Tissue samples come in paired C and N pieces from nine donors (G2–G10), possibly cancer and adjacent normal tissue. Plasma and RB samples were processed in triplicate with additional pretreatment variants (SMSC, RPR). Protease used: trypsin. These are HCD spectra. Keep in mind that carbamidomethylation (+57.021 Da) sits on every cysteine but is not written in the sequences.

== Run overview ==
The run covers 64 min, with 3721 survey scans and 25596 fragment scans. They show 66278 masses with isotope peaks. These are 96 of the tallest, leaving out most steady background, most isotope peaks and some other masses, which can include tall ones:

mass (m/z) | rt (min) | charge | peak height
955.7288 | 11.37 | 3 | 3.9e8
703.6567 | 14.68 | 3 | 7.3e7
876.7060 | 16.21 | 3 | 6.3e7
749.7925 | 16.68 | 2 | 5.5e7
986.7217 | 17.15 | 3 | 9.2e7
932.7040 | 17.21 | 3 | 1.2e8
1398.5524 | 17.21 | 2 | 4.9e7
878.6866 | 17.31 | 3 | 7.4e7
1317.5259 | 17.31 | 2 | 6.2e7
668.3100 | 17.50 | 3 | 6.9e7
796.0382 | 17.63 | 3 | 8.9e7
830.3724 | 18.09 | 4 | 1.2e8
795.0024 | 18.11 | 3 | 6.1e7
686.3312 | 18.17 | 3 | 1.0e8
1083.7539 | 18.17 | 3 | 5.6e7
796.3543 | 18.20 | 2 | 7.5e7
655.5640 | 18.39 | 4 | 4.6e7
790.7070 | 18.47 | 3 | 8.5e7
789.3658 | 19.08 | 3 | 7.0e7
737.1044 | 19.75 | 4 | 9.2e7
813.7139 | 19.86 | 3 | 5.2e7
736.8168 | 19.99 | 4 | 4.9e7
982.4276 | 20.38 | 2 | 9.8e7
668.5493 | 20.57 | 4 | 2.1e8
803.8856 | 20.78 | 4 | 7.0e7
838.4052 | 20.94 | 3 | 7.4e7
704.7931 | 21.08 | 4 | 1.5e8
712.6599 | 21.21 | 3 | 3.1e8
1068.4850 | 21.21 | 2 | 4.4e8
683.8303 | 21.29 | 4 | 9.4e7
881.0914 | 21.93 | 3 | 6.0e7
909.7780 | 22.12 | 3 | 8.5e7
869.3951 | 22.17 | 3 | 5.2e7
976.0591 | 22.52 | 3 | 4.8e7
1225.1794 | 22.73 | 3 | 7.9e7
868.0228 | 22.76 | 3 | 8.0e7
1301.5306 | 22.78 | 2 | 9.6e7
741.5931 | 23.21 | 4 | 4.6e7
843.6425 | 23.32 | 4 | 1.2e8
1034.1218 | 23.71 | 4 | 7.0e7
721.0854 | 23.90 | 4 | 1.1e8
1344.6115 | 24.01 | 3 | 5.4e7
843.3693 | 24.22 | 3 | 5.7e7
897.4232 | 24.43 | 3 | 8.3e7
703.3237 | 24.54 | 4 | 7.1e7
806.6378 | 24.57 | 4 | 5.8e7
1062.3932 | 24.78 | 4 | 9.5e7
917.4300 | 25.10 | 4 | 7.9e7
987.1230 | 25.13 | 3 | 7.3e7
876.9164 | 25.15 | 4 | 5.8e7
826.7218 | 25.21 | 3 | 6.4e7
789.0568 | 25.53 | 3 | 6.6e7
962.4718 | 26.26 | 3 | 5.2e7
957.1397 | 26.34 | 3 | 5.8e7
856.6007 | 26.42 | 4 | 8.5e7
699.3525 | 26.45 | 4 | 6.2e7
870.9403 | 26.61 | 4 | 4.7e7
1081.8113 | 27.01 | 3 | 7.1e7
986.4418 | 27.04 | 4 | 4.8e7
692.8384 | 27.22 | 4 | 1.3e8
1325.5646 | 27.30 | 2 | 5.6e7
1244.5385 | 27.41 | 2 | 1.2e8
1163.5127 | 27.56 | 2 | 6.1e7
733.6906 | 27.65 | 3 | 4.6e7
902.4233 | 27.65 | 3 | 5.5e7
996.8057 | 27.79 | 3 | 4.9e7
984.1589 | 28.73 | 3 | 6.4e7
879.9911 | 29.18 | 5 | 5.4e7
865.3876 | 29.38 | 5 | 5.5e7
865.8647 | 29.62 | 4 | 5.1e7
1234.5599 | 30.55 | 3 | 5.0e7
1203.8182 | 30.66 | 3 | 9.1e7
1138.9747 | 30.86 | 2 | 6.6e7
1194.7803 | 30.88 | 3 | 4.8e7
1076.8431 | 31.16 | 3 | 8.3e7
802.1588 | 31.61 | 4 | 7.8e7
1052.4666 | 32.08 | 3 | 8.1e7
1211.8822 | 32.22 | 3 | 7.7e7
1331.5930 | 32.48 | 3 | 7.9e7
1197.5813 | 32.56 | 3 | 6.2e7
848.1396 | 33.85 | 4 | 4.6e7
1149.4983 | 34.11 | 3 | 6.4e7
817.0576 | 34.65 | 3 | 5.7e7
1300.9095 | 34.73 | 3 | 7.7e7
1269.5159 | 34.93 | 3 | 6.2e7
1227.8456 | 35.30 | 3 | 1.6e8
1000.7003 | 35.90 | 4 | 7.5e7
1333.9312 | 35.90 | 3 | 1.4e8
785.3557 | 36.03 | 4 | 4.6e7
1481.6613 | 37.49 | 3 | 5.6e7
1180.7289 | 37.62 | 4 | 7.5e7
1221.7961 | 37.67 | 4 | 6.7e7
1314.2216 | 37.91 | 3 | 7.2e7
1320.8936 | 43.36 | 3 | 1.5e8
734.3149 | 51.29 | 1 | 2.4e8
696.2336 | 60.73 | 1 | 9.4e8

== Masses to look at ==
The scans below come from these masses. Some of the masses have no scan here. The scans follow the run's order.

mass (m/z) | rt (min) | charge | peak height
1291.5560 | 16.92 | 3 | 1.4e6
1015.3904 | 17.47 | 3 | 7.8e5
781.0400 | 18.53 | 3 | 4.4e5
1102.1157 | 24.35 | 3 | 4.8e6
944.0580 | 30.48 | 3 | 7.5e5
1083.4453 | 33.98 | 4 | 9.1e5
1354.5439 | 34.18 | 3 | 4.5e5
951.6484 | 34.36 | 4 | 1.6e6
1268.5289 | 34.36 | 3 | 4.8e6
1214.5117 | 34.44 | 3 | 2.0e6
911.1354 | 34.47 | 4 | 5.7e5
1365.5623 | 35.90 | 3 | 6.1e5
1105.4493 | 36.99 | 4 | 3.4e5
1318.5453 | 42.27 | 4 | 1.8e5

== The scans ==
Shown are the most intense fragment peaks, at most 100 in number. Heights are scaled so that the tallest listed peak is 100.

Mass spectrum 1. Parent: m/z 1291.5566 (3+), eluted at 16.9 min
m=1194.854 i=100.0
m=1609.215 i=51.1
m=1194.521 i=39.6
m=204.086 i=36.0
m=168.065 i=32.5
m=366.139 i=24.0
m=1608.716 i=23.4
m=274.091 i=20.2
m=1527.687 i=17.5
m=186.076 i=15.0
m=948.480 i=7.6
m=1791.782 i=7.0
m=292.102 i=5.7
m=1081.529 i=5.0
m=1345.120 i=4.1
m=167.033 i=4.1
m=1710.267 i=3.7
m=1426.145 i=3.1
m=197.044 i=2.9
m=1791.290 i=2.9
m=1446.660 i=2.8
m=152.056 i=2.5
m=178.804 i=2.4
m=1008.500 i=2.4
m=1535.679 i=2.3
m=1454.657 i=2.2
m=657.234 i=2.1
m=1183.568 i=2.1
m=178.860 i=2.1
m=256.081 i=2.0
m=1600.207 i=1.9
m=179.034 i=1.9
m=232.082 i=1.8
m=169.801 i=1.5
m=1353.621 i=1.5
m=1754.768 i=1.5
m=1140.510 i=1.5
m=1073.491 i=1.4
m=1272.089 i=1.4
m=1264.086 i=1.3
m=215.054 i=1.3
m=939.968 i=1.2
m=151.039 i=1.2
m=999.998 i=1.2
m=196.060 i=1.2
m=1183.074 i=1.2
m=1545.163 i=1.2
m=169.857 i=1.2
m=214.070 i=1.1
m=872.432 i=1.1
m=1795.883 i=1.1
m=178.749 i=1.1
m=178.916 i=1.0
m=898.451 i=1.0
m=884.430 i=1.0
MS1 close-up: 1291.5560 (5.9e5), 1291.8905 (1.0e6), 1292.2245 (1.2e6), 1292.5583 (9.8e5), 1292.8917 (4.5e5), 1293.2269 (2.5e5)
What each peak is: no ion series assigned
Candidate peptides: none found

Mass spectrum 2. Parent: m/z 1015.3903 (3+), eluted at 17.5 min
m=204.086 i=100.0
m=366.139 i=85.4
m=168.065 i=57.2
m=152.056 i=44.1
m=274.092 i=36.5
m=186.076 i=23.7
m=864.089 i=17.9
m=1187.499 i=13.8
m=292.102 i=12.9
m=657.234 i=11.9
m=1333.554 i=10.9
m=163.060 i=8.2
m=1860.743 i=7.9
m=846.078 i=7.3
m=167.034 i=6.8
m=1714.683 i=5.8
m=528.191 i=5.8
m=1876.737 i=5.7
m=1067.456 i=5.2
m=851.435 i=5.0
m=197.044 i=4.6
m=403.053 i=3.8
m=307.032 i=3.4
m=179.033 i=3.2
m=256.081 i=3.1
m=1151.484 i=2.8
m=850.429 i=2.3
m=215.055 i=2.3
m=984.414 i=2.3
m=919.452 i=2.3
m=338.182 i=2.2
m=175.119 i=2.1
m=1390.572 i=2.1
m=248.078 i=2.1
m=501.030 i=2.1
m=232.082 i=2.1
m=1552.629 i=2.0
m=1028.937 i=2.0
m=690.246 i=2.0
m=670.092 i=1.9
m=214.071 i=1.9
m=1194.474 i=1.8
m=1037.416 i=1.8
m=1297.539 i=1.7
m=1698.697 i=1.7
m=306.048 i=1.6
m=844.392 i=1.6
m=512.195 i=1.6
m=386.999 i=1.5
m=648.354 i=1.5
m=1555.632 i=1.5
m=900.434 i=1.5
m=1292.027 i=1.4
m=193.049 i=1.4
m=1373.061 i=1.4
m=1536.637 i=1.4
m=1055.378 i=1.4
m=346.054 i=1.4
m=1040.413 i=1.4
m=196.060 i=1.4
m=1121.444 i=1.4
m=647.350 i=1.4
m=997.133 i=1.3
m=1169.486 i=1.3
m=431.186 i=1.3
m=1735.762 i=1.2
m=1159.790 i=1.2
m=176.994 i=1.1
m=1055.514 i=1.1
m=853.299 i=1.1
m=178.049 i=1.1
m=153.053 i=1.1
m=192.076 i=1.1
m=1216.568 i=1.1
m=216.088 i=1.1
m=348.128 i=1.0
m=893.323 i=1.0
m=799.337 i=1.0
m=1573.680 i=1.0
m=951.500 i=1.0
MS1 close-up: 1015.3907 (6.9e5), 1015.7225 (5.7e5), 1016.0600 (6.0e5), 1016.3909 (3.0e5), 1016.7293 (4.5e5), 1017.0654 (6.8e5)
What each peak is: 175.119 = y1, 338.182 = y2, 799.337 = y6, 168.065 = HexNAc-2H2O oxonium, 186.076 = HexNAc-H2O oxonium, 204.086 = HexNAc oxonium, 274.092 = NeuAc-H2O oxonium, 292.102 = NeuAc oxonium, 366.139 = HexHexNAc oxonium, 512.195 = HexHexNAcFuc oxonium, 528.191 = Hex2HexNAc oxonium, 657.234 = HexHexNAcNeuAc oxonium, 984.414 = Y0, 1187.499 = Y1, 1333.554 = Y1+Fuc, 1390.572 = Y2, 1536.637 = Y2+Fuc, 1552.629 = Y3, 1714.683 = Y4, 1876.737 = Y5
Candidate peptides:
1. N[Glycan:HexNAc4Hex5Fuc1NeuAc1]ASNMEYR: strong

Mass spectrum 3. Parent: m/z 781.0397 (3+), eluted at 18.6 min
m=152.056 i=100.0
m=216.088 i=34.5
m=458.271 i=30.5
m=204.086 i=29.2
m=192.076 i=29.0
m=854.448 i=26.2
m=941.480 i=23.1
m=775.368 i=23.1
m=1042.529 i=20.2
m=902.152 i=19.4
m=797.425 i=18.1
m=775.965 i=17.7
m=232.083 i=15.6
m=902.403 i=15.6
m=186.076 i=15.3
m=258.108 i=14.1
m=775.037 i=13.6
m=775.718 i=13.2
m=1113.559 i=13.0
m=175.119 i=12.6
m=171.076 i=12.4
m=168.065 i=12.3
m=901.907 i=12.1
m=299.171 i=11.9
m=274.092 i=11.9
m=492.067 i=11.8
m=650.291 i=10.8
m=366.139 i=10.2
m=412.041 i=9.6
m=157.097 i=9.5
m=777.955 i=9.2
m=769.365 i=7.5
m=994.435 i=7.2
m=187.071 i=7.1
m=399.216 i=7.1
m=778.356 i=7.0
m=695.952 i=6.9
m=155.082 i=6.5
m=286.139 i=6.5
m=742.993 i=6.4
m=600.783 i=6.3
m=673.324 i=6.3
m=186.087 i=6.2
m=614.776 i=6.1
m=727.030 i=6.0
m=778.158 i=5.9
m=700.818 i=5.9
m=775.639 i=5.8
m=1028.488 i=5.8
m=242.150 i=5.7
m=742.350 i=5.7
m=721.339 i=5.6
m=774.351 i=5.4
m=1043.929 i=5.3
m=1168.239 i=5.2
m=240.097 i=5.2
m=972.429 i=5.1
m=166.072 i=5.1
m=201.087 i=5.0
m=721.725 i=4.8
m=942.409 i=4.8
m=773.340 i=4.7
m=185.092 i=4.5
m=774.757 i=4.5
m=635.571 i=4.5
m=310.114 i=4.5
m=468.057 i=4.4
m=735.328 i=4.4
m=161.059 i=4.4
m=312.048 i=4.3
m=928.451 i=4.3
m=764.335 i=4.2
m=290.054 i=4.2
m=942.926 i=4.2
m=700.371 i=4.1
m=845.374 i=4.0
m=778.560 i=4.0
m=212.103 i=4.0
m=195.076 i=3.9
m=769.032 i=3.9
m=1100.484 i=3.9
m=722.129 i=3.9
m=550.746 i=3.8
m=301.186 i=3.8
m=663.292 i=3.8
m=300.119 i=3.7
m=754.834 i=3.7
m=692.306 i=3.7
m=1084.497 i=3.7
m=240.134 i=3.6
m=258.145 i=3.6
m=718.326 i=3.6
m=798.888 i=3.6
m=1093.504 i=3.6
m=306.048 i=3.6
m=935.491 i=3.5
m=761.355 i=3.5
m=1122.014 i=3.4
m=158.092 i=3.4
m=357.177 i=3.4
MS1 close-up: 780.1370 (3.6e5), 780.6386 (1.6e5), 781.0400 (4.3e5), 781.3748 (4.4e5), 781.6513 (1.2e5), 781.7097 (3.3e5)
What each peak is: 175.119 = y1, 458.271 = y4, 700.371 = y6, 797.425 = y7, 399.216 = y7(2+), 854.448 = y8, 941.480 = y9, 1042.529 = y10, 1113.559 = y11, 928.451 = y17(2+), 1028.488 = y19(2+), 157.097 = b2, 286.139 = b3, 357.177 = b4, 972.429 = b9, 1100.484 = b10, 550.746 = b10(2+), 614.776 = b11(2+), 650.291 = b12(2+), 700.818 = b13(2+), 158.092 = y1-NH3, 1084.497 = y20-NH3(2+), 692.306 = b13-NH3(2+), 735.328 = b14-H2O(2+), 764.335 = b15-NH3(2+), 258.145 = a3, 775.037 = parent-H2O(3+), 775.368 = parent-NH3(3+), 240.097 = internal-GEA-H2O, 258.108 = internal-GEA
Candidate peptides:
1. VGEAEDKENQQATSGPNQPSVR: very strong

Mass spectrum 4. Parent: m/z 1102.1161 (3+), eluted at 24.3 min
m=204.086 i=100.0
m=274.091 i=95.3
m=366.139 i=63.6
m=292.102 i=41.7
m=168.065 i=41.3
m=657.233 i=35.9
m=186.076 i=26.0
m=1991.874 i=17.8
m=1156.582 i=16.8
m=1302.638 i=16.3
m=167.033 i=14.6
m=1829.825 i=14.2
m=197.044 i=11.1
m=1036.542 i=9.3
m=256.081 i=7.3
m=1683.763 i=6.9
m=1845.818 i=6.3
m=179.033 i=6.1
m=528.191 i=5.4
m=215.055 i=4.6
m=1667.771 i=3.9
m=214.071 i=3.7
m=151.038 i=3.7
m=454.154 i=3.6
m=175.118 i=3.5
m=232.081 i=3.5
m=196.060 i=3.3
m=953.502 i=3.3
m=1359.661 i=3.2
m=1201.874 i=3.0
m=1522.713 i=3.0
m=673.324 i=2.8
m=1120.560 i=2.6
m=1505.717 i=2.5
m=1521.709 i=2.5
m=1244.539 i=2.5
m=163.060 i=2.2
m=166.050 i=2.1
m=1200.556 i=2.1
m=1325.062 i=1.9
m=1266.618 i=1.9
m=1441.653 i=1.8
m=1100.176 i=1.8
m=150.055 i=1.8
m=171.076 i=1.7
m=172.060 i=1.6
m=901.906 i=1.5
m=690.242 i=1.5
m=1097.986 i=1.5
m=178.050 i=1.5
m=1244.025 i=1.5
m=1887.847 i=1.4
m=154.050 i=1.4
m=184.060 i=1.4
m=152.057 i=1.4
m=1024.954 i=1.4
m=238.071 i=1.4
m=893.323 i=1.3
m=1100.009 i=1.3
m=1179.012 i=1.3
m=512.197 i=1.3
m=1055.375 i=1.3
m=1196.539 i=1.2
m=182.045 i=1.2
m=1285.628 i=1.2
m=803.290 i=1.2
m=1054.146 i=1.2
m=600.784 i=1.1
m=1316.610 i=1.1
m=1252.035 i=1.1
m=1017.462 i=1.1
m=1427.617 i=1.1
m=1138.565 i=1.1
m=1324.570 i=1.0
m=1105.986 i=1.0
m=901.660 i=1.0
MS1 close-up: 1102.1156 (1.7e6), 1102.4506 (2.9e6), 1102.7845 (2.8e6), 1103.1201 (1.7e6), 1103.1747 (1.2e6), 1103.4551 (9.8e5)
What each peak is: no ion series assigned
Candidate peptides: no peptide assigned

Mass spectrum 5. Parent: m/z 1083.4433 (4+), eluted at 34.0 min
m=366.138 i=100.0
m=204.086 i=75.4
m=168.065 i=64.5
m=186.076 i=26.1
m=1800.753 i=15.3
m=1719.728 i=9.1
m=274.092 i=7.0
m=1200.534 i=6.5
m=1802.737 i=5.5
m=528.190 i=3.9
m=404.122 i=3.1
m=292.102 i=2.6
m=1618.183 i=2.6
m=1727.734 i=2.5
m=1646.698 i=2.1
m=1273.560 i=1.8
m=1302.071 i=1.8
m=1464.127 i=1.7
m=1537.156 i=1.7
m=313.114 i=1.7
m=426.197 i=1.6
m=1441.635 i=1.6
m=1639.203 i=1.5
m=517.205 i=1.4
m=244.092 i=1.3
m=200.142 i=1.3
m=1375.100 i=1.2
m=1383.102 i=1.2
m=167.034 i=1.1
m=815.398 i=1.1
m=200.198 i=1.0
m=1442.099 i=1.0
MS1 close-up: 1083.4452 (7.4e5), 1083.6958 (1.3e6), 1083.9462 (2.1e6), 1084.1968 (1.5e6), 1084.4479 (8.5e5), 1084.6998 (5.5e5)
What each peak is: no ion series assigned
Candidate peptides: unknown

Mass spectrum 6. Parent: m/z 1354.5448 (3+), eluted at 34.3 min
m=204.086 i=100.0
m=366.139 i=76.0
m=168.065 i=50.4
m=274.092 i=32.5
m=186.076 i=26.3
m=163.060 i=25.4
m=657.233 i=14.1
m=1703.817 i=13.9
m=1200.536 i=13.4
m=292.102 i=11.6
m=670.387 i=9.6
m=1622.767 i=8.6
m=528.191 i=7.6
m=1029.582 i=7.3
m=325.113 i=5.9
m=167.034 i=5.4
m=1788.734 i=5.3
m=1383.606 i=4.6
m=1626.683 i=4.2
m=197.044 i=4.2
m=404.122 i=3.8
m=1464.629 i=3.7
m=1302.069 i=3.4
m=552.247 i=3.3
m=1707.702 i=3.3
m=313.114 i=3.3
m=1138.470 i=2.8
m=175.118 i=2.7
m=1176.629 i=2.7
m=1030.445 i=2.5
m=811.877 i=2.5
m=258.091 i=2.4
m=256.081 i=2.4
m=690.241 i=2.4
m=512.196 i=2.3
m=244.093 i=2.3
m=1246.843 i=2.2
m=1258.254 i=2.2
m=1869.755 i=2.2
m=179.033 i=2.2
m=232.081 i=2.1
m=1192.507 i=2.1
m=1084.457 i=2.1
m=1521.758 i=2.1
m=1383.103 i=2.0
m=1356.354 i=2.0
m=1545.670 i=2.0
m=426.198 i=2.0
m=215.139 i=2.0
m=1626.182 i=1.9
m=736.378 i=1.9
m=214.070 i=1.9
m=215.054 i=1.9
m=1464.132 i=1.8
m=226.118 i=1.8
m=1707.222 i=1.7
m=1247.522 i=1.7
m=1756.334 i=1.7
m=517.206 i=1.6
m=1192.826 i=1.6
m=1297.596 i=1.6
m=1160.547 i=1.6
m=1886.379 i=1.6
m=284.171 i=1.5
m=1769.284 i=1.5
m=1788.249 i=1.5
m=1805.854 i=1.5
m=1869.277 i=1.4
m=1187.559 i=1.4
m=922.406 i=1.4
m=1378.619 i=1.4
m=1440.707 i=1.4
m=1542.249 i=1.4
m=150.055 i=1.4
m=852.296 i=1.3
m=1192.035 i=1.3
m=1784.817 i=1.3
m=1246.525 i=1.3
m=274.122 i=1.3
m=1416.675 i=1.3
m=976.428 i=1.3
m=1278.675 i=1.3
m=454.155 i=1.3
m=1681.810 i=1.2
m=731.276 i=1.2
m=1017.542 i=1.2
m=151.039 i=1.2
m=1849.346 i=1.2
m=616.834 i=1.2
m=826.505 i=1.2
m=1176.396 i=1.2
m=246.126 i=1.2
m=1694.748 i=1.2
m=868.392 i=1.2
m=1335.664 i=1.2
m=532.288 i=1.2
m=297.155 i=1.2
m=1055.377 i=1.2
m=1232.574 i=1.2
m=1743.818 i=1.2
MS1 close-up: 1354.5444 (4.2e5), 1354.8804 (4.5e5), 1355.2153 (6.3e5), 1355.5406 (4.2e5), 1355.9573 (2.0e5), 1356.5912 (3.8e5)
What each peak is: 284.171 = y2, 532.288 = y4, 244.093 = b2, 404.122 = b3, 517.206 = b4, 168.065 = HexNAc-2H2O oxonium, 186.076 = HexNAc-H2O oxonium, 204.086 = HexNAc oxonium, 366.139 = HexHexNAc oxonium, 528.191 = Hex2HexNAc oxonium, 868.392 = Y2(3+), 922.406 = Y3(3+), 976.428 = Y4(3+), 1030.445 = Y5(3+), 1200.536 = Y1(2+), 1302.069 = Y2(2+), 1383.103 = Y3(2+), 1464.132 = Y4(2+), 215.139 = internal-IT, 246.126 = internal-CI-CO, 274.122 = internal-CI, 1383.606 = Y3(2+)+i, 1464.629 = Y4(2+)+i
Candidate peptides:
1. DQCIVDDITYNVNDTFHK with an N-glycan of about 1865 Da, composition not settled: strong

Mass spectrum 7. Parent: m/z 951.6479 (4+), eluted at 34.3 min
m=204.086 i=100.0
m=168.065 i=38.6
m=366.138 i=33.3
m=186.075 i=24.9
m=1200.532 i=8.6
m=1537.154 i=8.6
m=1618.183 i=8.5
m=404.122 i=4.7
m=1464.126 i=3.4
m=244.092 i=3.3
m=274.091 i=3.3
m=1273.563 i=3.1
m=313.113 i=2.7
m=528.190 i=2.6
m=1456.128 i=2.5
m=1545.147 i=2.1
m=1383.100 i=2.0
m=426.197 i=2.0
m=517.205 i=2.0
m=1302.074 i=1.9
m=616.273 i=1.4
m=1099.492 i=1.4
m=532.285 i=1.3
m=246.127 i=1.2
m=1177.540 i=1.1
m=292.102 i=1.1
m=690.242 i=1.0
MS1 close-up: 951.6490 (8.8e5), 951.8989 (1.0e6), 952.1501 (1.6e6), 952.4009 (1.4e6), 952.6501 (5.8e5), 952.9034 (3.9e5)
What each peak is: 532.285 = y4, 244.092 = b2, 404.122 = b3, 517.205 = b4, 616.273 = b5, 168.065 = HexNAc-2H2O oxonium, 186.075 = HexNAc-H2O oxonium, 204.086 = HexNAc oxonium, 366.138 = HexHexNAc oxonium, 528.190 = Hex2HexNAc oxonium, 1200.532 = Y1(2+), 1273.563 = Y1+Fuc(2+), 1302.074 = Y2(2+), 1383.100 = Y3(2+), 1464.126 = Y4(2+), 1545.147 = Y5(2+)
Candidate peptides:
1. DQCIVDDITYNVNDTFHK carrying about 1607 Da of N-glycan of unsettled composition: strong

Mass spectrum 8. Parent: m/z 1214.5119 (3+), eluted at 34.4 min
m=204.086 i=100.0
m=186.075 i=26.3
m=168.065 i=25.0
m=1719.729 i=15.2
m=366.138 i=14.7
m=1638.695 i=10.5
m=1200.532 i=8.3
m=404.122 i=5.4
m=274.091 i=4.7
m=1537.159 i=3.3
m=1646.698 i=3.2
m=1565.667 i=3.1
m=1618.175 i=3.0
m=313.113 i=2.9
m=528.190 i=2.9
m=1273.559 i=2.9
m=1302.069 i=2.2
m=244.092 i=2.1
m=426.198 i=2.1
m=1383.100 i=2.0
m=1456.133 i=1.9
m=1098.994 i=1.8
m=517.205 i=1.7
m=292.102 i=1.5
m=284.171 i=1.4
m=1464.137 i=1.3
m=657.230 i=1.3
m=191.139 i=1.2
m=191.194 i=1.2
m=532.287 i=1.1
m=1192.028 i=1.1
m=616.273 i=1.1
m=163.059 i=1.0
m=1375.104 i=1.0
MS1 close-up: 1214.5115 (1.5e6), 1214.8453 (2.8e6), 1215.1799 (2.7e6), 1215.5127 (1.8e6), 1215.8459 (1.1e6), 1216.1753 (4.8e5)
What each peak is: 284.171 = y2, 532.287 = y4, 244.092 = b2, 404.122 = b3, 517.205 = b4, 616.273 = b5, 168.065 = HexNAc-2H2O oxonium, 186.075 = HexNAc-H2O oxonium, 204.086 = HexNAc oxonium, 366.138 = HexHexNAc oxonium, 528.190 = Hex2HexNAc oxonium, 1098.994 = Y0(2+), 1200.532 = Y1(2+), 1273.559 = Y1+Fuc(2+), 1302.069 = Y2(2+), 1375.104 = Y2+Fuc(2+), 1383.100 = Y3(2+), 1464.137 = Y4(2+)
Candidate peptides:
1. DQCIVDDITYNVNDTFHK carrying about 1445 Da of N-glycan of unsettled composition: strong

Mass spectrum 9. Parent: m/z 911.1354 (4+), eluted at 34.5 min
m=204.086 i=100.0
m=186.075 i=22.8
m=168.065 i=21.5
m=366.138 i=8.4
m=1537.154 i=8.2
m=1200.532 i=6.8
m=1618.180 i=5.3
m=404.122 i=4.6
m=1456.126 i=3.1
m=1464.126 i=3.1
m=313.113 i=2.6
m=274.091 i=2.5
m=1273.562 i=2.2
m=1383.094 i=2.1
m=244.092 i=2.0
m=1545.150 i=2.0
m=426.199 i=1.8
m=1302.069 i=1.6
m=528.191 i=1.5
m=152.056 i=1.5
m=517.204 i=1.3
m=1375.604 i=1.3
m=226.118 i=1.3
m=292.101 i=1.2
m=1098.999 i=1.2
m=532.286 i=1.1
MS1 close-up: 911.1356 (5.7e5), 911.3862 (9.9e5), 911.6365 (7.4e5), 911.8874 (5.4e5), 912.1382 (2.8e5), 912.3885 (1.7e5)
What each peak is: 532.286 = y4, 244.092 = b2, 404.122 = b3, 517.204 = b4, 168.065 = HexNAc-2H2O oxonium, 186.075 = HexNAc-H2O oxonium, 204.086 = HexNAc oxonium, 366.138 = HexHexNAc oxonium, 528.191 = Hex2HexNAc oxonium, 1098.999 = Y0(2+), 1200.532 = Y1(2+), 1273.562 = Y1+Fuc(2+), 1302.069 = Y2(2+), 1383.094 = Y3(2+), 1464.126 = Y4(2+), 1545.150 = Y5(2+)
Candidate peptides:
1. DQCIVDDITYNVNDTFHK plus an N-glycan near 1445 Da; its composition is open: strong

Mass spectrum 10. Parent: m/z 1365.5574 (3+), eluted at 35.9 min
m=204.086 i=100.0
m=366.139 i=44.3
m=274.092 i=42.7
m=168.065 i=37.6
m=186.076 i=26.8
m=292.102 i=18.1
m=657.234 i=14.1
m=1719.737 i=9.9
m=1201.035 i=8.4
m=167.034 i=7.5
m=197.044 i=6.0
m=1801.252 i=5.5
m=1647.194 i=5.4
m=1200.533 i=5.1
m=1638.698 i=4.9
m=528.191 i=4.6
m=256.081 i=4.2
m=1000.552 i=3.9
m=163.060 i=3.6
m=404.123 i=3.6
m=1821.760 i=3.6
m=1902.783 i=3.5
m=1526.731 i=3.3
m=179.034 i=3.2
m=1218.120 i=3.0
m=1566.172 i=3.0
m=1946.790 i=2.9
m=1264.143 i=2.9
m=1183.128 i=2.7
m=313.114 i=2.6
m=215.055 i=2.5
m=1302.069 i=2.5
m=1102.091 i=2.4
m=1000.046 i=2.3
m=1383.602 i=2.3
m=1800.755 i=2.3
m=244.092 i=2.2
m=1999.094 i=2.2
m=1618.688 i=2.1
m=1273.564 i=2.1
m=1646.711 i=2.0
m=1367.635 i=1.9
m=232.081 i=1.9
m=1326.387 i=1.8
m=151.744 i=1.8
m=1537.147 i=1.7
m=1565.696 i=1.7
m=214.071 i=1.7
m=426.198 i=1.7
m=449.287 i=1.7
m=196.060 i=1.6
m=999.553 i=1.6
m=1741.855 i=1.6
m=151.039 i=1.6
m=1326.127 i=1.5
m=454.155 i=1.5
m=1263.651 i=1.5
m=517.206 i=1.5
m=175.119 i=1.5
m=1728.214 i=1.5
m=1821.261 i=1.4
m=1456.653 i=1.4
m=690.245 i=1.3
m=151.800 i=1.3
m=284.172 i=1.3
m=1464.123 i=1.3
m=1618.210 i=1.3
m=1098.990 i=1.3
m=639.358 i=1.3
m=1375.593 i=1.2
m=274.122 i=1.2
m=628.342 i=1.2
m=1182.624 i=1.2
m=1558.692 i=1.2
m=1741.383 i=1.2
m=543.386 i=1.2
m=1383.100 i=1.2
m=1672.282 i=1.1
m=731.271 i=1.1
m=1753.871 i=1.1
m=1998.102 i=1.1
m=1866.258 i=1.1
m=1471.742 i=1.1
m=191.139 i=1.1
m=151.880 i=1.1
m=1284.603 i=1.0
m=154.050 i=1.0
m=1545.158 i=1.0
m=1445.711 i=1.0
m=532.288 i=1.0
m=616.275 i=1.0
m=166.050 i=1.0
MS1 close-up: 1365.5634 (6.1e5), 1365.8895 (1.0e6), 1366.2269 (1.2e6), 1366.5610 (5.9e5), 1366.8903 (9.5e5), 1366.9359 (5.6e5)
What each peak is: 284.172 = y2, 532.288 = y4, 244.092 = b2, 404.123 = b3, 517.206 = b4, 616.275 = b5, 168.065 = HexNAc-2H2O oxonium, 186.076 = HexNAc-H2O oxonium, 204.086 = HexNAc oxonium, 274.092 = NeuAc-H2O oxonium, 292.102 = NeuAc oxonium, 366.139 = HexHexNAc oxonium, 528.191 = Hex2HexNAc oxonium, 657.234 = HexHexNAcNeuAc oxonium, 1098.990 = Y0(2+), 1200.533 = Y1(2+), 1273.564 = Y1+Fuc(2+), 1302.069 = Y2(2+), 1383.100 = Y3(2+), 1464.123 = Y4(2+), 1545.158 = Y5(2+), 274.122 = internal-CI, 1201.035 = Y1(2+)+i, 1383.602 = Y3(2+)+i
Candidate peptides:
1. DQCIVDDITYNVN[Glycan:HexNAc4Hex4Fuc1NeuAc1]DTFHK: strong

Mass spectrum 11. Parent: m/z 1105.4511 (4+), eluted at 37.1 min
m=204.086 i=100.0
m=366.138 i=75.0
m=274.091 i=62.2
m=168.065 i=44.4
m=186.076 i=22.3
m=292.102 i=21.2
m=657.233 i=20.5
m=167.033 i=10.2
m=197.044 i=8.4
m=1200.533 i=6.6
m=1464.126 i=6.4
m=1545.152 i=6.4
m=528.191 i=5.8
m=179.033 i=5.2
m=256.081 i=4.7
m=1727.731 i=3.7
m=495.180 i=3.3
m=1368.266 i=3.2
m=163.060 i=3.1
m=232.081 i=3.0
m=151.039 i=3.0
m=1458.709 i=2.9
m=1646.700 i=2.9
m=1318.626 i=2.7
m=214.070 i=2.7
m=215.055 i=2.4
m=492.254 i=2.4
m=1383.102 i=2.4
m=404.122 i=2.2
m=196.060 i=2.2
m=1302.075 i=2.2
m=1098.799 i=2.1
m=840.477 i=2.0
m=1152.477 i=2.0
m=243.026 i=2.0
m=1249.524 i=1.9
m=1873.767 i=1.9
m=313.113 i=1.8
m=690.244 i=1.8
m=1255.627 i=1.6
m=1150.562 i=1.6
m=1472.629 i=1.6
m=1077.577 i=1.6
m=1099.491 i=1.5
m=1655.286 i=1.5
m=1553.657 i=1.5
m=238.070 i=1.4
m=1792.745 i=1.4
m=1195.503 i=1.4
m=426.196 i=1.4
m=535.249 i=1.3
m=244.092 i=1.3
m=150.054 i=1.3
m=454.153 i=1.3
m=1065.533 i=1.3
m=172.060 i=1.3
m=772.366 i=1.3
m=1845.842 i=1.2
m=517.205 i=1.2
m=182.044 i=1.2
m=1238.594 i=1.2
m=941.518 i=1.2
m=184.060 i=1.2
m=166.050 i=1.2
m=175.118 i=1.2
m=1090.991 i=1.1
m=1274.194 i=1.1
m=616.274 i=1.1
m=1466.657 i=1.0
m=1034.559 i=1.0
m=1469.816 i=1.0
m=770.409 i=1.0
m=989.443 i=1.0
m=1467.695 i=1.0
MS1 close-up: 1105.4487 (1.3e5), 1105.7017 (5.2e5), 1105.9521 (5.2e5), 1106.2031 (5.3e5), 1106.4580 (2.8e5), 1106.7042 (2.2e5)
What each peak is: 244.092 = b2, 404.122 = b3, 517.205 = b4, 616.274 = b5, 168.065 = HexNAc-2H2O oxonium, 186.076 = HexNAc-H2O oxonium, 204.086 = HexNAc oxonium, 274.091 = NeuAc-H2O oxonium, 292.102 = NeuAc oxonium, 366.138 = HexHexNAc oxonium, 528.191 = Hex2HexNAc oxonium, 657.233 = HexHexNAcNeuAc oxonium, 1200.533 = Y1(2+), 1302.075 = Y2(2+), 1383.102 = Y3(2+), 1464.126 = Y4(2+), 1545.152 = Y5(2+)
Candidate peptides:
1. DQCIVDDITYNVNDTFHK plus an N-glycan near 2222 Da; its composition is open: strong

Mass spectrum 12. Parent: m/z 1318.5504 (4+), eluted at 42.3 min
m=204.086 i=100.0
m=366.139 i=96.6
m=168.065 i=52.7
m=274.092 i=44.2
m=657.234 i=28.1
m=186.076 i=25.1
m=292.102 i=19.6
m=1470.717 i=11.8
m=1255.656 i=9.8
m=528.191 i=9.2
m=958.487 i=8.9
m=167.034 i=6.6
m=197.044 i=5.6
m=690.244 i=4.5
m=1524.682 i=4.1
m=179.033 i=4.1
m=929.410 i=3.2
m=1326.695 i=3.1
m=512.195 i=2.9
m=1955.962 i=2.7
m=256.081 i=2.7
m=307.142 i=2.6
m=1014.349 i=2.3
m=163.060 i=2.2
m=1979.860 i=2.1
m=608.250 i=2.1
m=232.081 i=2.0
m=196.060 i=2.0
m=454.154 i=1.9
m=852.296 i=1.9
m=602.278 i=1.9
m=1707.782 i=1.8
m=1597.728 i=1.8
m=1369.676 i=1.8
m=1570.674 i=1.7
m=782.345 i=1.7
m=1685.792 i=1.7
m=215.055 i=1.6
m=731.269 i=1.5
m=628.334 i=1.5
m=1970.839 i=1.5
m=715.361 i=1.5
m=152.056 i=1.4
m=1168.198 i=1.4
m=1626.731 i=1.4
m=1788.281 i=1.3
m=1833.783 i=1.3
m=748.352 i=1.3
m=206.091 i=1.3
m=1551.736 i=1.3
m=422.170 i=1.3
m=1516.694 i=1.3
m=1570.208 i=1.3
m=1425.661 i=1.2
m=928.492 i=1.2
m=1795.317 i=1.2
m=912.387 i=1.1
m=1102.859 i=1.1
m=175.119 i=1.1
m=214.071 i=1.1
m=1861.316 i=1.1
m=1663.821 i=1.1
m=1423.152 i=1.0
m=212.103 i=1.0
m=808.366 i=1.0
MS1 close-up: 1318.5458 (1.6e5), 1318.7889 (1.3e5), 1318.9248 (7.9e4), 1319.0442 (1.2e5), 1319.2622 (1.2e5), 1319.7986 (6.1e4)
What each peak is: 307.142 = y2, 422.170 = y3, 608.250 = y4, 808.366 = y6, 928.492 = b8, 168.065 = HexNAc-2H2O oxonium, 186.076 = HexNAc-H2O oxonium, 204.086 = HexNAc oxonium, 274.092 = NeuAc-H2O oxonium, 292.102 = NeuAc oxonium, 366.139 = HexHexNAc oxonium, 512.195 = HexHexNAcFuc oxonium, 528.191 = Hex2HexNAc oxonium, 657.234 = HexHexNAcNeuAc oxonium, 1423.152 = Y0(2+), 1524.682 = Y1(2+), 1597.728 = Y1+Fuc(2+), 1788.281 = Y4(2+)
Candidate peptides:
1. IQATNTWLFLSSCNGN[Glycan:HexNAc5Hex6Fuc1NeuAc1]ETSLWDCK at M+1: strong

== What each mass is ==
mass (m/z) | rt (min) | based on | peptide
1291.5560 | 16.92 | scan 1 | not assigned
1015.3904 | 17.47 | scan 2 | N[Glycan:HexNAc4Hex5Fuc1NeuAc1]ASNMEYR
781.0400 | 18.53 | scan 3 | VGEAEDKENQQATSGPNQPSVR
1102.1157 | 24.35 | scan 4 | not assigned
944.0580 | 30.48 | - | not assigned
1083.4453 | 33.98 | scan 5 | not assigned
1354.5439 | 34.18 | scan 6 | DQCIVDDITYNVNDTFHK with an N-glycan of about 1865 Da, composition not settled
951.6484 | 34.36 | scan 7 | DQCIVDDITYNVNDTFHK with an N-glycan of about 1607 Da, composition not settled
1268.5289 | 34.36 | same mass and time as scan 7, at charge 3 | DQCIVDDITYNVNDTFHK with an N-glycan of about 1607 Da, composition not settled
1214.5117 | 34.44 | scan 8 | DQCIVDDITYNVNDTFHK carrying about 1445 Da of N-glycan of unsettled composition
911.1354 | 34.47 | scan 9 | DQCIVDDITYNVNDTFHK, glycosylated (about 1445 Da of glycan, composition uncertain)
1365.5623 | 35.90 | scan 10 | DQCIVDDITYNVN[Glycan:HexNAc4Hex4Fuc1NeuAc1]DTFHK
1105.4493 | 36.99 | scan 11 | DQCIVDDITYNVNDTFHK carrying about 2222 Da of N-glycan of unsettled composition
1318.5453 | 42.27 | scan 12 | IQATNTWLFLSSCNGN[Glycan:HexNAc5Hex6Fuc1NeuAc1]ETSLWDCK at M+1